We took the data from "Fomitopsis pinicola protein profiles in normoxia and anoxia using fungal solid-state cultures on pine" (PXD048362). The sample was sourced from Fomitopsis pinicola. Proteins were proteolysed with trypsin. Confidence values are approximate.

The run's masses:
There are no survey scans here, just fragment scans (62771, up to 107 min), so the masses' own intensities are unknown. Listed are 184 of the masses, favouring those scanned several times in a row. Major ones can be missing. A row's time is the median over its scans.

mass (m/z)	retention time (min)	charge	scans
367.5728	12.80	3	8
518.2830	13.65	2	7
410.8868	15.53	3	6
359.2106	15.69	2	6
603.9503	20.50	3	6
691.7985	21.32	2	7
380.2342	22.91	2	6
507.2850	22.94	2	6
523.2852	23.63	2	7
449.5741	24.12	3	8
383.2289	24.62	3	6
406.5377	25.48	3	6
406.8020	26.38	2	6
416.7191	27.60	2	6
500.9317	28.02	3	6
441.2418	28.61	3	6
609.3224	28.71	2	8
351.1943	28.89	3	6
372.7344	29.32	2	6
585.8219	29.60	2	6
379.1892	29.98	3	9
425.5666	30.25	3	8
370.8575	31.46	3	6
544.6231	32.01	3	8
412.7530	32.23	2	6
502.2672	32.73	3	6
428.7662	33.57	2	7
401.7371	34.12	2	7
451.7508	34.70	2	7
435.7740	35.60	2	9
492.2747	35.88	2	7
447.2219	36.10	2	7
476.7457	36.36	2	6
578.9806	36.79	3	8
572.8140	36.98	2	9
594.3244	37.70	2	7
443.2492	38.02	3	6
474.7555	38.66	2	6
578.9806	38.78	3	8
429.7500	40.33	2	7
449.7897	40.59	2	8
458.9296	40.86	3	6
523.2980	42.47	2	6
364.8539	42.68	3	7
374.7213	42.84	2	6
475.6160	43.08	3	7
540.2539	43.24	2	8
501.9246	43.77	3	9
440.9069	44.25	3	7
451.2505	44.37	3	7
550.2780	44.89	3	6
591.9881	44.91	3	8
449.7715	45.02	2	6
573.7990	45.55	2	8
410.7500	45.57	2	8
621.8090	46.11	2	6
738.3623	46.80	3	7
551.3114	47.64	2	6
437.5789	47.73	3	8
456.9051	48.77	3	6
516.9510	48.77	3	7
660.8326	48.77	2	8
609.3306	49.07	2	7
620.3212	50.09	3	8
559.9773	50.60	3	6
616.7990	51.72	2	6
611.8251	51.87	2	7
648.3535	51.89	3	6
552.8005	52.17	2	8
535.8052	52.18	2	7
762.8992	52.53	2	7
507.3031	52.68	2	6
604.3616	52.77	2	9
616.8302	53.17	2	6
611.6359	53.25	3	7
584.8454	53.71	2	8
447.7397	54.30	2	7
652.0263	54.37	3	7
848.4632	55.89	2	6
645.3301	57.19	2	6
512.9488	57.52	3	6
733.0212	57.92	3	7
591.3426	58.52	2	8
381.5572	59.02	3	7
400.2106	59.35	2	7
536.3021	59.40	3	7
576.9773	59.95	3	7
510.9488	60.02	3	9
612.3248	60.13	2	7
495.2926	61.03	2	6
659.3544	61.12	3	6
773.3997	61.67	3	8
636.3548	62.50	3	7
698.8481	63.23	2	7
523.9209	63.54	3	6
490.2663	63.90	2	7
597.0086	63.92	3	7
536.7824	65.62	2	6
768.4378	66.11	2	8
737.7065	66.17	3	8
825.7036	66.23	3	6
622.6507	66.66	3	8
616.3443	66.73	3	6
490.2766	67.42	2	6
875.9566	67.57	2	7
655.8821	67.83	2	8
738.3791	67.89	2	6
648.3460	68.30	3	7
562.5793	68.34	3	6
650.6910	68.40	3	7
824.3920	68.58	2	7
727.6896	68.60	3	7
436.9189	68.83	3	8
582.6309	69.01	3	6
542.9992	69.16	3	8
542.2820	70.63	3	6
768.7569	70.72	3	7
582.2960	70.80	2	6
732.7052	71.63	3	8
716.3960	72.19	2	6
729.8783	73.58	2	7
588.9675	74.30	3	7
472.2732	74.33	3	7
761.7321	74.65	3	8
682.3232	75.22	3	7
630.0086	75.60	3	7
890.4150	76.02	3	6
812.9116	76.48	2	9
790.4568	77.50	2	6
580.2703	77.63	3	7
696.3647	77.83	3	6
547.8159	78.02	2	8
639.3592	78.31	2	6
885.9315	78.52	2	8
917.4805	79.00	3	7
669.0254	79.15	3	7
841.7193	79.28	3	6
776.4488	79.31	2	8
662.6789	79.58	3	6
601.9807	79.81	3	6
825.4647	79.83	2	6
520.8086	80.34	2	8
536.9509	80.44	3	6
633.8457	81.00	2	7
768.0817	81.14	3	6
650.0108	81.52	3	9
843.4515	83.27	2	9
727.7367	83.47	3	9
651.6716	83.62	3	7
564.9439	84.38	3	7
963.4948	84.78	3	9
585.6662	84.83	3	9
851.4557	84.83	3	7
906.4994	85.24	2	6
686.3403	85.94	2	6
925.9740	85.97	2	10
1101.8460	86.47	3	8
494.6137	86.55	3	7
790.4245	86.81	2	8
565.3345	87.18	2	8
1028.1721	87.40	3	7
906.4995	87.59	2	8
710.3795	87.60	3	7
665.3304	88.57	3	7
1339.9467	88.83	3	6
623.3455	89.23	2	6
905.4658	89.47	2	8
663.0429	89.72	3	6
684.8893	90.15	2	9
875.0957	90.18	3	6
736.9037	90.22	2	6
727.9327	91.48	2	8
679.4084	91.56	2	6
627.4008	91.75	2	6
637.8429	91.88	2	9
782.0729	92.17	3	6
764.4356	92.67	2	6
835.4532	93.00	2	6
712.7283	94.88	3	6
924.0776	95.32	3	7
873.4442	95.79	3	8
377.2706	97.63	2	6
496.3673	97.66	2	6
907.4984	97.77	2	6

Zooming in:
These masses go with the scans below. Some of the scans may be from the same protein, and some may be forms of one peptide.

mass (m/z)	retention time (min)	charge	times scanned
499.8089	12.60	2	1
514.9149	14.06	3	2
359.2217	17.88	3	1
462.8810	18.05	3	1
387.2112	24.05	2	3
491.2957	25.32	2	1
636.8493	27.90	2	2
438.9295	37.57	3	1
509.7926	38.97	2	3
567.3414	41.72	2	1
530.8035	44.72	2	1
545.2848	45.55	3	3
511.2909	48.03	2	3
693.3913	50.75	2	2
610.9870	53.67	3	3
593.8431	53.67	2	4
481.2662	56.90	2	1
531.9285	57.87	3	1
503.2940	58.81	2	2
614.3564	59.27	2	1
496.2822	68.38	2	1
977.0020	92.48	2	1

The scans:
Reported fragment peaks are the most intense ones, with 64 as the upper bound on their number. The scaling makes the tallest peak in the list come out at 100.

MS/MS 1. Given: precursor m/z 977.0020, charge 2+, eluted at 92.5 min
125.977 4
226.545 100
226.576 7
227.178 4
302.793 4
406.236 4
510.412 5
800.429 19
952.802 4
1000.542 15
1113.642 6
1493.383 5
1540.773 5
Peak annotations:
| m/z | ion |
|---|---|
| 800.429 | y8 |
| 1000.542 | y10 |
| 1113.642 | y11 |
| 227.178 | b2 |
Best candidate: LLDYGDYISLPGTADALR
Conf.: weak, 60%
Runners-up: another sequence or form, weak, 40%
Source protein: Phosphoribosylformylglycinamidine synthase (FOMPIDRAFT_95373, S8FFM9, Fomitopsis schrenkii), if the peptide is right

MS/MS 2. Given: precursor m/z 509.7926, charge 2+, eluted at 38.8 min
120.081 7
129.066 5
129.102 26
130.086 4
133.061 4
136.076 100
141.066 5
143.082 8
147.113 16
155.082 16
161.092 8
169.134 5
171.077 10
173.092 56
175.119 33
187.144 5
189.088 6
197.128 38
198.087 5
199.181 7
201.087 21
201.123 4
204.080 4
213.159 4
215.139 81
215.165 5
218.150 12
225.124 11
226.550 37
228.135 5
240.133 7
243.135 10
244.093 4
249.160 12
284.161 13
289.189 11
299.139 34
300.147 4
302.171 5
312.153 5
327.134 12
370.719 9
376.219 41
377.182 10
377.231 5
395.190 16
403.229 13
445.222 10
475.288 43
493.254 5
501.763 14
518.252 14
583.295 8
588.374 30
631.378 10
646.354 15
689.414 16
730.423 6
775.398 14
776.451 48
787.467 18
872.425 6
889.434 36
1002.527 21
Peak annotations:
| m/z | ion |
|---|---|
| 147.113 | y1 |
| 218.150 | y2 |
| 289.189 | y3 |
| 376.219 | y4 |
| 475.288 | y5 |
| 588.374 | y6 |
| 689.414 | y7 |
| 776.451 | y8 |
| 243.135 | b2 |
| 129.102 | y1-H2O |
| 130.086 | y1-NH3 |
| 201.123 | y2-NH3 |
| 225.124 | b2-H2O |
| 312.153 | b3-H2O |
| 215.139 | a2 |
| 302.171 | a3 |
Best candidate: ELSTLVSAAK
Conf.: very strong, 99%
Source protein: 60S ribosomal protein L8 (FOMPIDRAFT_1127094, S8DYJ1, Fomitopsis schrenkii)
Apparently also in the isolation window: AEYYLNEKDLDR [z=3] - y1 175.119, b2 201.087, y3 403.229, y5 646.354, y6 775.398, y7 889.434, y8 1002.527

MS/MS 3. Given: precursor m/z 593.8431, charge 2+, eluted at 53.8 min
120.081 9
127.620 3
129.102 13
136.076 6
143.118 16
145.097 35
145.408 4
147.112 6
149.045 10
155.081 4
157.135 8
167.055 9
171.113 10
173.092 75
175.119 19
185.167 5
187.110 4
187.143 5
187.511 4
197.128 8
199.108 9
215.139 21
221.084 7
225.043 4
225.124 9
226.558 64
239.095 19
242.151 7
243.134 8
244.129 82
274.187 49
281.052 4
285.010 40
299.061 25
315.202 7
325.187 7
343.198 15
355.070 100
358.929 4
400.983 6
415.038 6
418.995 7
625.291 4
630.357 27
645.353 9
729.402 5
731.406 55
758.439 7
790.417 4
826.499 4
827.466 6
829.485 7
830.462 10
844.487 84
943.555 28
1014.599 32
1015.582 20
Peak annotations:
| m/z | ion |
|---|---|
| 175.119 | y1 |
| 274.187 | y2 |
| 630.357 | y5 |
| 731.406 | y6 |
| 844.487 | y7 |
| 943.555 | y8 |
| 1014.599 | y9 |
| 173.092 | b2 |
| 244.129 | b3 |
| 343.198 | b4 |
| 827.466 | y7-NH3 |
| 155.081 | b2-H2O |
| 325.187 | b4-H2O |
| 145.097 | a2 |
| 315.202 | a4 |
| 143.118 | AV-CO internal |
| 171.113 | AV internal |
| 187.143 | LT-CO internal |
| 197.128 | LT-H2O internal |
| 215.139 | LT internal |
| 242.151 | LQ internal |
Best candidate: TAAVLTLQDVR
Conf.: very strong, 99%
Source protein: 60S ribosomal protein L8 (FOMPIDRAFT_1127094, S8DYJ1, Fomitopsis schrenkii)

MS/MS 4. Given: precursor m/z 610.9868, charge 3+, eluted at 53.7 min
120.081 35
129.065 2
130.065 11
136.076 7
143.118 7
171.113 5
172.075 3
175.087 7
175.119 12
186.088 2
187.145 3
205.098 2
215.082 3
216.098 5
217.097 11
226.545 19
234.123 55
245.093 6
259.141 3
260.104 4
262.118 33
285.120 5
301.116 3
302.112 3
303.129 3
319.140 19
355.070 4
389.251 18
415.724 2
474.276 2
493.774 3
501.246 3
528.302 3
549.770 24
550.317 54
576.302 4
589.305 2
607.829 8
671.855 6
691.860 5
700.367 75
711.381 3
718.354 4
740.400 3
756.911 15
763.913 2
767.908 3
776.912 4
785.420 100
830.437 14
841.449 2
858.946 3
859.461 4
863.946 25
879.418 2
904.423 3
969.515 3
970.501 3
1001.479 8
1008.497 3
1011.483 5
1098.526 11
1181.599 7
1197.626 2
Peak annotations:
| m/z | ion |
|---|---|
| 175.119 | y1 |
| 389.251 | y3 |
| 830.437 | y7 |
| 415.724 | y7^2+ |
| 493.774 | y8^2+ |
| 550.317 | y9^2+ |
| 607.829 | y10^2+ |
| 671.855 | y11^2+ |
| 700.367 | y12^2+ |
| 756.911 | y13^2+ |
| 785.420 | y14^2+ |
| 262.118 | b2 |
| 319.140 | b3 |
| 259.141 | y2-NH3 |
| 969.515 | y8-NH3 |
| 1197.626 | y10-NH3 |
| 691.860 | y12-NH3^2+ |
| 776.912 | y14-NH3^2+ |
| 245.093 | b2-NH3 |
| 302.112 | b3-NH3 |
| 234.123 | a2 |
| 143.118 | GI-CO internal |
| 171.113 | GI internal |
| 186.088 | GQ internal |
| 205.098 | FG internal |
| 301.116 | GQD internal |
| 120.081 | Imm-F |
Best candidate: NFGIGQDIRPQTDLTR
Conf.: very strong, 99%
Source protein: 60S ribosomal protein L8 (FOMPIDRAFT_1127094, S8DYJ1, Fomitopsis schrenkii)
Apparently also in the isolation window: TNSVGLYPPWEDGGRGK [z=3] - b2 216.098, b3 303.129, y5 474.276, y6 589.305, y8 904.423, y9 1001.479, y10 1098.526

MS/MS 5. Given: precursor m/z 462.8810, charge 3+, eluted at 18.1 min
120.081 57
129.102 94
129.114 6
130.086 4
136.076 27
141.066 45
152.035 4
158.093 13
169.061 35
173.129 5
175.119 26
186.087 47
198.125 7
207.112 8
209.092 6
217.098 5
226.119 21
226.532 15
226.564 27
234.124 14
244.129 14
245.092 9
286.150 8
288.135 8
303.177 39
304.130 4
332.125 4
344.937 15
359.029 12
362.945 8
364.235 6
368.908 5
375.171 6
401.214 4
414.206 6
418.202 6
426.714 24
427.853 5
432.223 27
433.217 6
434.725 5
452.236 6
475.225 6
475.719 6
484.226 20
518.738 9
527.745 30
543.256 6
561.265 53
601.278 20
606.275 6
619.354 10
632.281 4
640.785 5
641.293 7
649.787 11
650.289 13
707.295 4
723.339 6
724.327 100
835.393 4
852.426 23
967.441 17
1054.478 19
Peak annotations:
| m/z | ion |
|---|---|
| 175.119 | y1 |
| 303.177 | y2 |
| 432.223 | y3 |
| 561.265 | y4 |
| 724.327 | y5 |
| 852.426 | y6 |
| 426.714 | y6^2+ |
| 967.441 | y7 |
| 484.226 | y7^2+ |
| 1054.478 | y8 |
| 527.745 | y8^2+ |
| 601.278 | y9^2+ |
| 186.087 | b2 |
| 286.150 | y2-NH3 |
| 414.206 | y3-H2O |
| 543.256 | y4-H2O |
| 707.295 | y5-NH3 |
| 835.393 | y6-NH3 |
| 418.202 | y6-NH3^2+ |
| 475.225 | y7-H2O^2+ |
| 475.719 | y7-NH3^2+ |
| 518.738 | y8-H2O^2+ |
| 649.787 | y10-NH3^2+ |
| 169.061 | b2-NH3 |
| 158.093 | a2 |
| 244.129 | DK internal |
| 120.081 | Imm-F |
| 129.114 | Imm-R |
| 136.076 | Imm-Y |
| 650.289 | y10-NH3^2+ iso1 |
Best candidate: ANFSDKYEEQR
Conf.: very strong, 99%
Source protein: 60S ribosomal protein L8 (FOMPIDRAFT_1127094, S8DYJ1, Fomitopsis schrenkii)

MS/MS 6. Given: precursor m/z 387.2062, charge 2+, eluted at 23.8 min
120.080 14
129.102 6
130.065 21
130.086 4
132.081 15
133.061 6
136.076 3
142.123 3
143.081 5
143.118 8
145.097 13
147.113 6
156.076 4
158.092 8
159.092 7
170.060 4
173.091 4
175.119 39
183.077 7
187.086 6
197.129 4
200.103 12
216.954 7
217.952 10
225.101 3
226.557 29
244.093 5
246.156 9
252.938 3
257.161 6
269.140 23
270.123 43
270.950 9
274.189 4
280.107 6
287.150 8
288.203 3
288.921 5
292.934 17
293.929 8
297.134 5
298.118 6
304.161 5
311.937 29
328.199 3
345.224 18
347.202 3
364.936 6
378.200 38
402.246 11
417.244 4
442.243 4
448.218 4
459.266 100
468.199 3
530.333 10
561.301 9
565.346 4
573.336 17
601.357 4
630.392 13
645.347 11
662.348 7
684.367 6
Peak annotations:
| m/z | ion |
|---|---|
| 175.119 | y1 |
| 288.203 | y2 |
| 345.224 | y3 |
| 402.246 | y4 |
| 459.266 | y5 |
| 645.347 | y6 |
| 158.092 | y1-NH3 |
| 328.199 | y3-NH3 |
| 442.243 | y5-NH3 |
| 297.134 | b2-H2O |
| 298.118 | b2-NH3 |
| 468.199 | b5-H2O |
| 287.150 | a2 |
| 378.200 | prec-H2O^2+ |
| 159.092 | Imm-W |
Best candidate: QWGGGIR
Conf.: very strong, 99%
Source protein: 60S ribosomal protein L8 (FOMPIDRAFT_1127094, S8DYJ1, Fomitopsis schrenkii)

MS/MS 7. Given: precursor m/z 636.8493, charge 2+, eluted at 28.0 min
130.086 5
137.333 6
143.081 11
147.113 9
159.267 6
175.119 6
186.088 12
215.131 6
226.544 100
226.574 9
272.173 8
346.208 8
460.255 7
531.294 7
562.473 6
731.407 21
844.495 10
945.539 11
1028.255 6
Peak annotations:
| m/z | ion |
|---|---|
| 147.113 | y1 |
| 346.208 | y3 |
| 460.255 | y4 |
| 531.294 | y5 |
| 731.407 | y7 |
| 844.495 | y8 |
| 945.539 | y9 |
| 143.081 | b2 |
| 130.086 | y1-NH3 |
Best candidate: AAGQTLSLANAQK
Conf.: very strong, 99%
Source protein: 60S ribosomal protein L8 (FOMPIDRAFT_1127094, S8DYJ1, Fomitopsis schrenkii)

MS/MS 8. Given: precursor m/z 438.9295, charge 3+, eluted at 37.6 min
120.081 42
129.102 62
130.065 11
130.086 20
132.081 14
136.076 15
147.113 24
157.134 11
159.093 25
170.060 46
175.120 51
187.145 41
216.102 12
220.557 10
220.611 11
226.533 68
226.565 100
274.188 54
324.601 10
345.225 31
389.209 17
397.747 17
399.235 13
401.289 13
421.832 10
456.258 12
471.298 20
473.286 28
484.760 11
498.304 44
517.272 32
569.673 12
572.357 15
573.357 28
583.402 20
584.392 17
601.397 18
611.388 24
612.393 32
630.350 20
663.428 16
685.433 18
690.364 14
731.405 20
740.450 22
Relative to scan 3, the neutral mass is about 128.10 Da heavier. The peaks in common include that scan's y1, y2, y5 and y6. Shifted by that mass: that scan's b4 to 471.298 (b5 here).
Peak annotations:
| m/z | ion |
|---|---|
| 175.120 | y1 |
| 274.188 | y2 |
| 389.209 | y3 |
| 517.272 | y4 |
| 630.350 | y5 |
| 731.405 | y6 |
| 471.298 | b5 |
| 685.433 | b7 |
Best candidate: KTAAVLTLQDVR
Conf.: very strong, 99%
Source protein: 60S ribosomal protein L8 (FOMPIDRAFT_1127094, S8DYJ1, Fomitopsis schrenkii)
Apparently also in the isolation window: IREVIQVQGIR [z=3] - y3 345.225, b3 399.235, y4 473.286, b4 498.304, b5 611.388

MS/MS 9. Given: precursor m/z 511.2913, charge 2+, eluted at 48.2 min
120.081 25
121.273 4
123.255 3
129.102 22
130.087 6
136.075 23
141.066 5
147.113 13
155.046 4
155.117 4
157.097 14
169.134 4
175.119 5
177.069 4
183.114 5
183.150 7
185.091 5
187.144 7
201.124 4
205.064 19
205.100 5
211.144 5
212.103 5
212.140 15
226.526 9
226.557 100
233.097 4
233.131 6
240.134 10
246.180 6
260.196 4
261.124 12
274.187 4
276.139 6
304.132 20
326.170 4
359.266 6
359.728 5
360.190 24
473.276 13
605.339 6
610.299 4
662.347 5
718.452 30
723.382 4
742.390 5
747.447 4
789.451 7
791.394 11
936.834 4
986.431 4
Peak annotations:
| m/z | ion |
|---|---|
| 147.113 | y1 |
| 246.180 | y2 |
| 359.266 | y3 |
| 718.452 | y6 |
| 359.728 | y6^2+ |
| 205.064 | b2 |
| 304.132 | b3 |
| 129.102 | y1-H2O |
| 130.087 | y1-NH3 |
| 141.066 | b2-CH4SO |
| 240.134 | b3-CH4SO |
| 177.069 | a2 |
| 276.139 | a3 |
| 360.190 | VPY internal |
| 473.276 | PYVI internal |
| 136.075 | Imm-Y |
Best candidate: M(ox)GVPYVIVK
Conf.: very strong, 99%
Source protein: 60S ribosomal protein L8 (FOMPIDRAFT_1127094, S8DYJ1, Fomitopsis schrenkii)

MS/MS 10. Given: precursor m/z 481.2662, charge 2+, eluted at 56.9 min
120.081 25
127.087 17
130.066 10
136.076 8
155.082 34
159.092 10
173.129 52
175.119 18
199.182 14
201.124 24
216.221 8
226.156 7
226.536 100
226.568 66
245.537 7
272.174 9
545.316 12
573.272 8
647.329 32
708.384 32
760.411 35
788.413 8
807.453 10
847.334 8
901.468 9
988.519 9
Peak annotations:
| m/z | ion |
|---|---|
| 175.119 | y1 |
| 545.316 | y4 |
| 708.384 | y5 |
| 807.453 | y6 |
| 155.082 | b2 |
| 127.087 | a2 |
| 226.156 | a3 |
| 136.076 | Imm-Y |
| 159.092 | Imm-W |
Best candidate: GPVYLWAR
Conf.: very strong, 99%
Source protein: Uncharacterized protein (FOMPIDRAFT_130646, S8DWJ8, Fomitopsis schrenkii)

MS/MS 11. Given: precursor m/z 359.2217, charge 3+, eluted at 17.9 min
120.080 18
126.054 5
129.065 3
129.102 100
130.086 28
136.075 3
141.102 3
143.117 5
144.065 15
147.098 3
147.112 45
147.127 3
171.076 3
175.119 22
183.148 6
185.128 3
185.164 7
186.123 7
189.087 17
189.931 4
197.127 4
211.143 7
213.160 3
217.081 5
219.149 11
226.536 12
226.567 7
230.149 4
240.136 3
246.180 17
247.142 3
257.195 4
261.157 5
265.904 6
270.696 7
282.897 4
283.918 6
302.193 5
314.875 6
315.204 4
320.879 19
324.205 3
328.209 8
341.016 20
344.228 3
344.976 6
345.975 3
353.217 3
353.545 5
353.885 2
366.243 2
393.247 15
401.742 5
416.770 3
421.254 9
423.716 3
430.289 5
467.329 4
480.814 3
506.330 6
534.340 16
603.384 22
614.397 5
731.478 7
Peak annotations:
| m/z | ion |
|---|---|
| 147.112 | y1 |
| 246.180 | y2 |
| 393.247 | y3 |
| 197.127 | y3^2+ |
| 506.330 | y4 |
| 603.384 | y5 |
| 302.193 | y5^2+ |
| 731.478 | y6 |
| 366.243 | y6^2+ |
| 430.289 | y7^2+ |
| 480.814 | y8^2+ |
| 320.879 | y8^3+ |
| 217.081 | b2 |
| 129.102 | y1-H2O |
| 130.086 | y1-NH3 |
| 189.087 | a2 |
| 353.217 | prec-H2O^3+ |
| 353.545 | prec-NH3^3+ |
| 467.329 | KKPL internal |
| 120.080 | Imm-F |
Best candidate: DTKKPLFVK
Conf.: very strong, 99%
Source protein: 60S ribosomal protein L8 (FOMPIDRAFT_1127094, S8DYJ1, Fomitopsis schrenkii)

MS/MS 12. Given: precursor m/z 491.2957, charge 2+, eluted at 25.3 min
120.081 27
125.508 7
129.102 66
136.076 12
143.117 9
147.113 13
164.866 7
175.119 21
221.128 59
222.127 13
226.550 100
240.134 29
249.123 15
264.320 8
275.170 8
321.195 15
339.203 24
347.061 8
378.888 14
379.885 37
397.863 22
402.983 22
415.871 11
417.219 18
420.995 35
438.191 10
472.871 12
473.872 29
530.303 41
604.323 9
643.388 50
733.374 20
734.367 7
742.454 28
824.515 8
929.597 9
Peak annotations:
| m/z | ion |
|---|---|
| 175.119 | y1 |
| 417.219 | y3 |
| 530.303 | y4 |
| 643.388 | y5 |
| 742.454 | y6 |
| 240.134 | b2 |
| 339.203 | b3 |
| 222.127 | b2-H2O |
| 321.195 | b3-H2O |
Best candidate: (pyro)-QKVILNQR
Conf.: very strong, 99%
Source protein: 60S ribosomal protein L8 (FOMPIDRAFT_1127094, S8DYJ1, Fomitopsis schrenkii)

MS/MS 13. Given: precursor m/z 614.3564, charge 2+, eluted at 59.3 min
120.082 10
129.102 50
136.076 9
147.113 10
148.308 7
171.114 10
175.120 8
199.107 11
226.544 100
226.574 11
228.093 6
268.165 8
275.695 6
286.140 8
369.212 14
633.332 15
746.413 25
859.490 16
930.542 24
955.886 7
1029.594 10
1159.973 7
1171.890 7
Peak annotations:
| m/z | ion |
|---|---|
| 175.120 | y1 |
| 633.332 | y7 |
| 746.413 | y8 |
| 859.490 | y9 |
| 930.542 | y10 |
| 1029.594 | y11 |
| 199.107 | b2 |
| 369.212 | b4 |
| 171.114 | a2 |
| 268.165 | PVA internal |
Best candidate: TPVALLSAAASAR
Conf.: very strong, 99%
Source protein: Phosphoribosylformylglycinamidine synthase (FOMPIDRAFT_95373, S8FFM9, Fomitopsis schrenkii)

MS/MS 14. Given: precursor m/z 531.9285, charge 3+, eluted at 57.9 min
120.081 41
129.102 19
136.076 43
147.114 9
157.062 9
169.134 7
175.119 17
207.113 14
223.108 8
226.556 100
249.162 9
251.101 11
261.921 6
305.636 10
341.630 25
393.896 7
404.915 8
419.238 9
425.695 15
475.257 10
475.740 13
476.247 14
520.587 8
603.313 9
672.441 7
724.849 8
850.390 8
Peak annotations: no ion series assigned
Best candidate: none found

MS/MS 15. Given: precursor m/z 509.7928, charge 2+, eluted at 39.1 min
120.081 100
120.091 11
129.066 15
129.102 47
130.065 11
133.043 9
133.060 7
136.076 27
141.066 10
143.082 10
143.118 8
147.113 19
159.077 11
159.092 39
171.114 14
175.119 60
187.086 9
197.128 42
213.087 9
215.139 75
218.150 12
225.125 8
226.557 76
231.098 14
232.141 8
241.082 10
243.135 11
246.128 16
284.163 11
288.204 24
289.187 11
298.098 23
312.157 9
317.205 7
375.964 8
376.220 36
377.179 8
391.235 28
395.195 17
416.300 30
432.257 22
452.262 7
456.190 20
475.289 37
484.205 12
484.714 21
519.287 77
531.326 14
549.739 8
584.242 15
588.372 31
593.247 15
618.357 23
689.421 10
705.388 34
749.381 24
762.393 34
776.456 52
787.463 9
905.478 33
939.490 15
The same precursor as scan 2 and at about the same time. Shared peaks include scan 2's y1, y2, y3, y4, y5, y6, y7 and y8.
Peak annotations:
| m/z | ion |
|---|---|
| 147.113 | y1 |
| 218.150 | y2 |
| 289.187 | y3 |
| 376.220 | y4 |
| 475.289 | y5 |
| 588.372 | y6 |
| 689.421 | y7 |
| 776.456 | y8 |
| 243.135 | b2 |
| 129.102 | y1-H2O |
| 225.125 | b2-H2O |
| 312.157 | b3-H2O |
| 215.139 | a2 |
Best candidate: ELSTLVSAAK
Conf.: very strong, 99%
Source protein: 60S ribosomal protein L8 (FOMPIDRAFT_1127094, S8DYJ1, Fomitopsis schrenkii)

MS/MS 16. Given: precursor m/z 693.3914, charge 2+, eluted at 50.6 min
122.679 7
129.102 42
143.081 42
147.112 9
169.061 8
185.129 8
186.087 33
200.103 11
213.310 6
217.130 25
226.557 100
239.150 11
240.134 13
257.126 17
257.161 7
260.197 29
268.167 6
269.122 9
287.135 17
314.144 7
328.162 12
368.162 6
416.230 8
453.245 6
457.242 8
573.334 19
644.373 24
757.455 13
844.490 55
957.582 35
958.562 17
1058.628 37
Against scan 7, this peptide measures about 113.08 Da heavier. Shared peaks include that scan's b2. Moved by the same mass: scan 7's y1 to 260.197 (y2 here), y4 to 573.334 (y5 here), y5 to 644.373 (y6 here), y7 to 844.490 (y8 here), y8 to 957.582 (y9 here).
Peak annotations:
| m/z | ion |
|---|---|
| 260.197 | y2 |
| 573.334 | y5 |
| 644.373 | y6 |
| 757.455 | y7 |
| 844.490 | y8 |
| 957.582 | y9 |
| 1058.628 | y10 |
| 143.081 | b2 |
| 200.103 | b3 |
| 328.162 | b4 |
| 185.129 | LA internal |
| 186.087 | GQ internal |
| 257.126 | AGQ internal |
| 257.161 | QK internal |
| 269.122 | GQT-H2O internal |
| 287.135 | GQT internal |
| 314.144 | NAQ internal |
Best candidate: AAGQTLSLANAQKL
Conf.: very strong, 99%
Source protein: 60S ribosomal protein L8 (FOMPIDRAFT_1127094, S8DYJ1, Fomitopsis schrenkii)

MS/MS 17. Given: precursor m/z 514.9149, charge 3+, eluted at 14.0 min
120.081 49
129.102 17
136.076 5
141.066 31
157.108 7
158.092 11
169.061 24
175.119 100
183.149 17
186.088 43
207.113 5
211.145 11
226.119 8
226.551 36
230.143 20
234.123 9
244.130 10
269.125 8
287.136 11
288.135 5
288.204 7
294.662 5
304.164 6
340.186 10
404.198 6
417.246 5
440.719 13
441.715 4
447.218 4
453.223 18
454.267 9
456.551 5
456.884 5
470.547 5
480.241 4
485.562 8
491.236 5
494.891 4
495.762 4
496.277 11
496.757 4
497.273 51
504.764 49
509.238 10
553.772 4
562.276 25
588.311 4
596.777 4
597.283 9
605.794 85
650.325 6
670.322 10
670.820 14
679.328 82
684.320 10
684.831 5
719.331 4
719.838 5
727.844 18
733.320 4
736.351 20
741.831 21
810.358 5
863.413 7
Against scan 5, the neutral mass is about 156.10 Da heavier. Recurring here: scan 5's b2 and y1. Shifted by that mass, divided by the ion's charge: scan 5's y6^2+ to 504.764 (y7^2+ here), y7^2+ to 562.276 (y8^2+ here), y8^2+ to 605.794 (y9^2+ here), y9^2+ to 679.328 (y10^2+ here).
Peak annotations:
| m/z | ion |
|---|---|
| 175.119 | y1 |
| 230.143 | y3^2+ |
| 294.662 | y4^2+ |
| 440.719 | y6^2+ |
| 504.764 | y7^2+ |
| 562.276 | y8^2+ |
| 605.794 | y9^2+ |
| 404.198 | y9^3+ |
| 679.328 | y10^2+ |
| 453.223 | y10^3+ |
| 736.351 | y11^2+ |
| 491.236 | y11^3+ |
| 186.088 | b2 |
| 157.108 | y1-H2O |
| 495.762 | y7-H2O^2+ |
| 597.283 | y9-NH3^2+ |
| 670.322 | y10-H2O^2+ |
| 670.820 | y10-NH3^2+ |
| 727.844 | y11-NH3^2+ |
| 169.061 | b2-NH3 |
| 158.092 | a2 |
| 509.238 | prec-NH3^3+ |
| 244.130 | DK internal |
| 120.081 | Imm-F |
| 136.076 | Imm-Y |
Best candidate: ANFSDKYEEQRR
Conf.: very strong, 99%
Source protein: 60S ribosomal protein L8 (FOMPIDRAFT_1127094, S8DYJ1, Fomitopsis schrenkii)

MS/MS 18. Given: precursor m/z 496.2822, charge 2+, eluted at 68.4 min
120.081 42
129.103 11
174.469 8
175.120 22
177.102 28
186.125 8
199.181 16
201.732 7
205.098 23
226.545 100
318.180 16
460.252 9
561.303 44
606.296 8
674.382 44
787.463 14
Peak annotations:
| m/z | ion |
|---|---|
| 175.120 | y1 |
| 460.252 | y4 |
| 561.303 | y5 |
| 674.382 | y6 |
| 787.463 | y7 |
| 205.098 | b2 |
| 318.180 | b3 |
| 177.102 | a2 |
| 120.081 | Imm-F |
Best candidate: GFLITIGDR
Conf.: very strong, 99%
Source protein: Phosphoribosylformylglycinamidine synthase (FOMPIDRAFT_95373, S8FFM9, Fomitopsis schrenkii)

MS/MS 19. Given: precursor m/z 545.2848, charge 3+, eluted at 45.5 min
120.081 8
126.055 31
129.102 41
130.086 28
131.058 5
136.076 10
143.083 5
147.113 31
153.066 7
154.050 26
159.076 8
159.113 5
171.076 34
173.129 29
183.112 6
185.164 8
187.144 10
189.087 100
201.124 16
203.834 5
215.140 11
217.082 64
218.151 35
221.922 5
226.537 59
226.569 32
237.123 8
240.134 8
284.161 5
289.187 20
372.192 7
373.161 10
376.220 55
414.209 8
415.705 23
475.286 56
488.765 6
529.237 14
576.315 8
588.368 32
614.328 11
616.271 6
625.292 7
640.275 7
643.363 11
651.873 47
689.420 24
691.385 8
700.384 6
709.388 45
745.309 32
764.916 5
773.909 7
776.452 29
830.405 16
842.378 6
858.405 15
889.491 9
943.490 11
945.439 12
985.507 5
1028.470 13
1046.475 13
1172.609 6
Against scan 15, the neutral mass is about 615.26 Da heavier. The peaks in common include that scan's y1, y2, y3, y4, y5, y6, y7 and y8. Moved by the same mass: that scan's b2 to 858.405 (b7 here).
Peak annotations:
| m/z | ion |
|---|---|
| 147.113 | y1 |
| 218.151 | y2 |
| 289.187 | y3 |
| 376.220 | y4 |
| 475.286 | y5 |
| 588.368 | y6 |
| 689.420 | y7 |
| 776.452 | y8 |
| 651.873 | y12^2+ |
| 709.388 | y13^2+ |
| 773.909 | y14^2+ |
| 217.082 | b2 |
| 616.271 | b5 |
| 745.309 | b6 |
| 373.161 | b6^2+ |
| 858.405 | b7 |
| 1046.475 | b9 |
| 129.102 | y1-H2O |
| 130.086 | y1-NH3 |
| 201.124 | y2-NH3 |
| 643.363 | y12-NH3^2+ |
| 700.384 | y13-H2O^2+ |
| 1028.470 | b9-H2O |
| 189.087 | a2 |
| 830.405 | a7 |
| 143.083 | AA internal |
| 159.076 | SA internal |
| 187.144 | TL-CO internal |
| 215.140 | TL internal |
| 414.209 | QRE internal |
| 529.237 | EDQR internal |
Best candidate: SEDQRELSTLVSAAK
Conf.: very strong, 99%
Source protein: 60S ribosomal protein L8 (FOMPIDRAFT_1127094, S8DYJ1, Fomitopsis schrenkii)

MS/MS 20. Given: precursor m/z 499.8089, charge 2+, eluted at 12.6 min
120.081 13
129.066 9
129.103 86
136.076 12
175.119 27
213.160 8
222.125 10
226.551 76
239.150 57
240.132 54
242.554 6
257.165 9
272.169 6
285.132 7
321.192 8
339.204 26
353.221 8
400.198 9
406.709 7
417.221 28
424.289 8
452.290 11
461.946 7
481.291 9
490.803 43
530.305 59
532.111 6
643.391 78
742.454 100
Relative to scan 12, this peptide measures about 17.03 Da heavier. The peaks in common include that scan's y1, y3, y4, y5 and y6.
Peak annotations:
| m/z | ion |
|---|---|
| 175.119 | y1 |
| 417.221 | y3 |
| 530.305 | y4 |
| 643.391 | y5 |
| 742.454 | y6 |
| 400.198 | y3-NH3 |
| 239.150 | b2-H2O |
| 240.132 | b2-NH3 |
| 339.204 | b3-NH3 |
| 452.290 | b4-NH3 |
| 490.803 | prec-H2O^2+ |
| 213.160 | VI internal |
Best candidate: QKVILNQR
Conf.: very strong, 99%
Source protein: 60S ribosomal protein L8 (FOMPIDRAFT_1127094, S8DYJ1, Fomitopsis schrenkii)

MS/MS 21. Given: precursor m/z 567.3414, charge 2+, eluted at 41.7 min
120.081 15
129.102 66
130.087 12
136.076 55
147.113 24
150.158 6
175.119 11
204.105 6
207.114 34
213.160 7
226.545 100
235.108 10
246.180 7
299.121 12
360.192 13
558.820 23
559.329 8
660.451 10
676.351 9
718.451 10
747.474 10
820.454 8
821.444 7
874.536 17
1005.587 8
Relative to scan 9, the neutral mass is about 112.10 Da heavier. The peaks in common include that scan's y1, y2 and y6.
Peak annotations:
| m/z | ion |
|---|---|
| 147.113 | y1 |
| 246.180 | y2 |
| 718.451 | y6 |
| 874.536 | y8 |
| 1005.587 | y9 |
| 676.351 | b6 |
| 129.102 | y1-H2O |
| 130.087 | y1-NH3 |
| 558.820 | prec-NH3^2+ |
| 360.192 | VPY internal |
| 136.076 | Imm-Y |
Best candidate: KMGVPYVIVK
Conf.: very strong, 99%
Source protein: 60S ribosomal protein L8 (FOMPIDRAFT_1127094, S8DYJ1, Fomitopsis schrenkii)

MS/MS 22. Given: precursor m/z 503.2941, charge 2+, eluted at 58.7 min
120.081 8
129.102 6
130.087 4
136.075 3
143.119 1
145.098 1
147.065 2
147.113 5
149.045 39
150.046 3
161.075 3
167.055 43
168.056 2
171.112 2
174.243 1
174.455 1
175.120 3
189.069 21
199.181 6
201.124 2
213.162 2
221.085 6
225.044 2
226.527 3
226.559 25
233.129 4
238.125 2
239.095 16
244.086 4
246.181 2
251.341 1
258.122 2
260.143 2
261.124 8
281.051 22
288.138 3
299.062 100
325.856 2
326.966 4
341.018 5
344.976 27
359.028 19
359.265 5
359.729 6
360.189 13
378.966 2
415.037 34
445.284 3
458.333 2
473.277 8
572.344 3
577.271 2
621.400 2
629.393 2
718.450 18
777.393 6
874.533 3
Compared with scan 9, the neutral mass is about 15.99 Da lighter. Recurring here: that scan's y1, y2, y3, y6 and y6^2+. Moved by the same mass: that scan's b2 to 189.069, b3 to 288.138.
Peak annotations:
| m/z | ion |
|---|---|
| 147.113 | y1 |
| 246.181 | y2 |
| 359.265 | y3 |
| 458.333 | y4 |
| 621.400 | y5 |
| 718.450 | y6 |
| 359.729 | y6^2+ |
| 874.533 | y8 |
| 189.069 | b2 |
| 288.138 | b3 |
| 129.102 | y1-H2O |
| 130.087 | y1-NH3 |
| 161.075 | a2 |
| 260.143 | a3 |
| 136.075 | Imm-Y |
Best candidate: MGVPYVIVK
Conf.: strong, 90%
Source protein: 60S ribosomal protein L8 (FOMPIDRAFT_1127094, S8DYJ1, Fomitopsis schrenkii)

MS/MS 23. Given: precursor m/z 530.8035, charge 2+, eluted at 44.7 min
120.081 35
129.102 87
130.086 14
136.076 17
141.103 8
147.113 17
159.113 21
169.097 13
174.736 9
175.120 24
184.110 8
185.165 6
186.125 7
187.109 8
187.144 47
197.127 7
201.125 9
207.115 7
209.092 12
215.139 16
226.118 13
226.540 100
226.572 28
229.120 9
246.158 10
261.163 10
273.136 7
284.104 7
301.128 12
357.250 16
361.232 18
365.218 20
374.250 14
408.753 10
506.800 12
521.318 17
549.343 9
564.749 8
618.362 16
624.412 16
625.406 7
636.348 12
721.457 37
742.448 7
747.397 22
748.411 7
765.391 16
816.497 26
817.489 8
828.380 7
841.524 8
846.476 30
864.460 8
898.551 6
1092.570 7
Peak annotations:
| m/z | ion |
|---|---|
| 175.120 | y1 |
| 246.158 | y2 |
| 618.362 | y6 |
| 747.397 | y7 |
| 846.476 | y8 |
| 215.139 | b2 |
| 197.127 | b2-H2O |
| 187.144 | a2 |
Best candidate: TIVEALSTAR
Conf.: very strong, 99%
Source protein: Uncharacterized protein (FOMPIDRAFT_130646, S8DWJ8, Fomitopsis schrenkii)

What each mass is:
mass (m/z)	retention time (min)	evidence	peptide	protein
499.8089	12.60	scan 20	QKVILNQR	60S ribosomal protein L8 (S8DYJ1)
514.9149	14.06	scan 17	ANFSDKYEEQRR	60S ribosomal protein L8 (S8DYJ1)
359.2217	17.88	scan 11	DTKKPLFVK	60S ribosomal protein L8 (S8DYJ1)
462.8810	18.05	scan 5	ANFSDKYEEQR	60S ribosomal protein L8 (S8DYJ1)
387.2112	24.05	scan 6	QWGGGIR	60S ribosomal protein L8 (S8DYJ1)
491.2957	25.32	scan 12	(pyro)-QKVILNQR	60S ribosomal protein L8 (S8DYJ1)
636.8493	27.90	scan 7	AAGQTLSLANAQK	60S ribosomal protein L8 (S8DYJ1)
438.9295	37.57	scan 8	KTAAVLTLQDVR	60S ribosomal protein L8 (S8DYJ1)
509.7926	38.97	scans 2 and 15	ELSTLVSAAK	60S ribosomal protein L8 (S8DYJ1)
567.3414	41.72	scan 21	KMGVPYVIVK	60S ribosomal protein L8 (S8DYJ1)
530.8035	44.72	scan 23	TIVEALSTAR	Uncharacterized protein (S8DWJ8)
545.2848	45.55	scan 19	SEDQRELSTLVSAAK	60S ribosomal protein L8 (S8DYJ1)
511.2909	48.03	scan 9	M(ox)GVPYVIVK	60S ribosomal protein L8 (S8DYJ1)
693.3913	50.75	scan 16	AAGQTLSLANAQKL	60S ribosomal protein L8 (S8DYJ1)
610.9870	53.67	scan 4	NFGIGQDIRPQTDLTR	60S ribosomal protein L8 (S8DYJ1)
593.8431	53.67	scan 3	TAAVLTLQDVR	60S ribosomal protein L8 (S8DYJ1)
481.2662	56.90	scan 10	GPVYLWAR	Uncharacterized protein (S8DWJ8)
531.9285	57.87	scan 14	unknown	-
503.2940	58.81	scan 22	MGVPYVIVK	60S ribosomal protein L8 (S8DYJ1)
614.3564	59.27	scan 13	TPVALLSAAASAR	Phosphoribosylformylglycinamidine synthase (S8FFM9)
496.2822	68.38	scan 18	GFLITIGDR	Phosphoribosylformylglycinamidine synthase (S8FFM9)
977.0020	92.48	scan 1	LLDYGDYISLPGTADALR (uncertain)	Phosphoribosylformylglycinamidine synthase (S8FFM9), if the peptide is right

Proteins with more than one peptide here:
- Scans 2, 3, 4, 5, 6, 7, 8, 9, 11, 12, 15, 16, 17, 19, 20, 21 and 22: 14 peptides of 60S ribosomal protein L8 (FOMPIDRAFT_1127094, S8DYJ1, Fomitopsis schrenkii). These scans cover residues 72-87, 100-107, 163-171, 210-219, 231-276 and 290-303 of its 303 residues.
- Scans 10 and 23: 2 peptides of Uncharacterized protein (FOMPIDRAFT_130646, S8DWJ8, Fomitopsis schrenkii). These scans cover residues 167-174 and 211-220 of its 591 residues.
- Scans 13 and 18: 2 peptides of Phosphoribosylformylglycinamidine synthase (FOMPIDRAFT_95373, S8FFM9, Fomitopsis schrenkii). These scans cover residues 732-740 and 785-797 of its 1406 residues. Scan 1 may belong here too.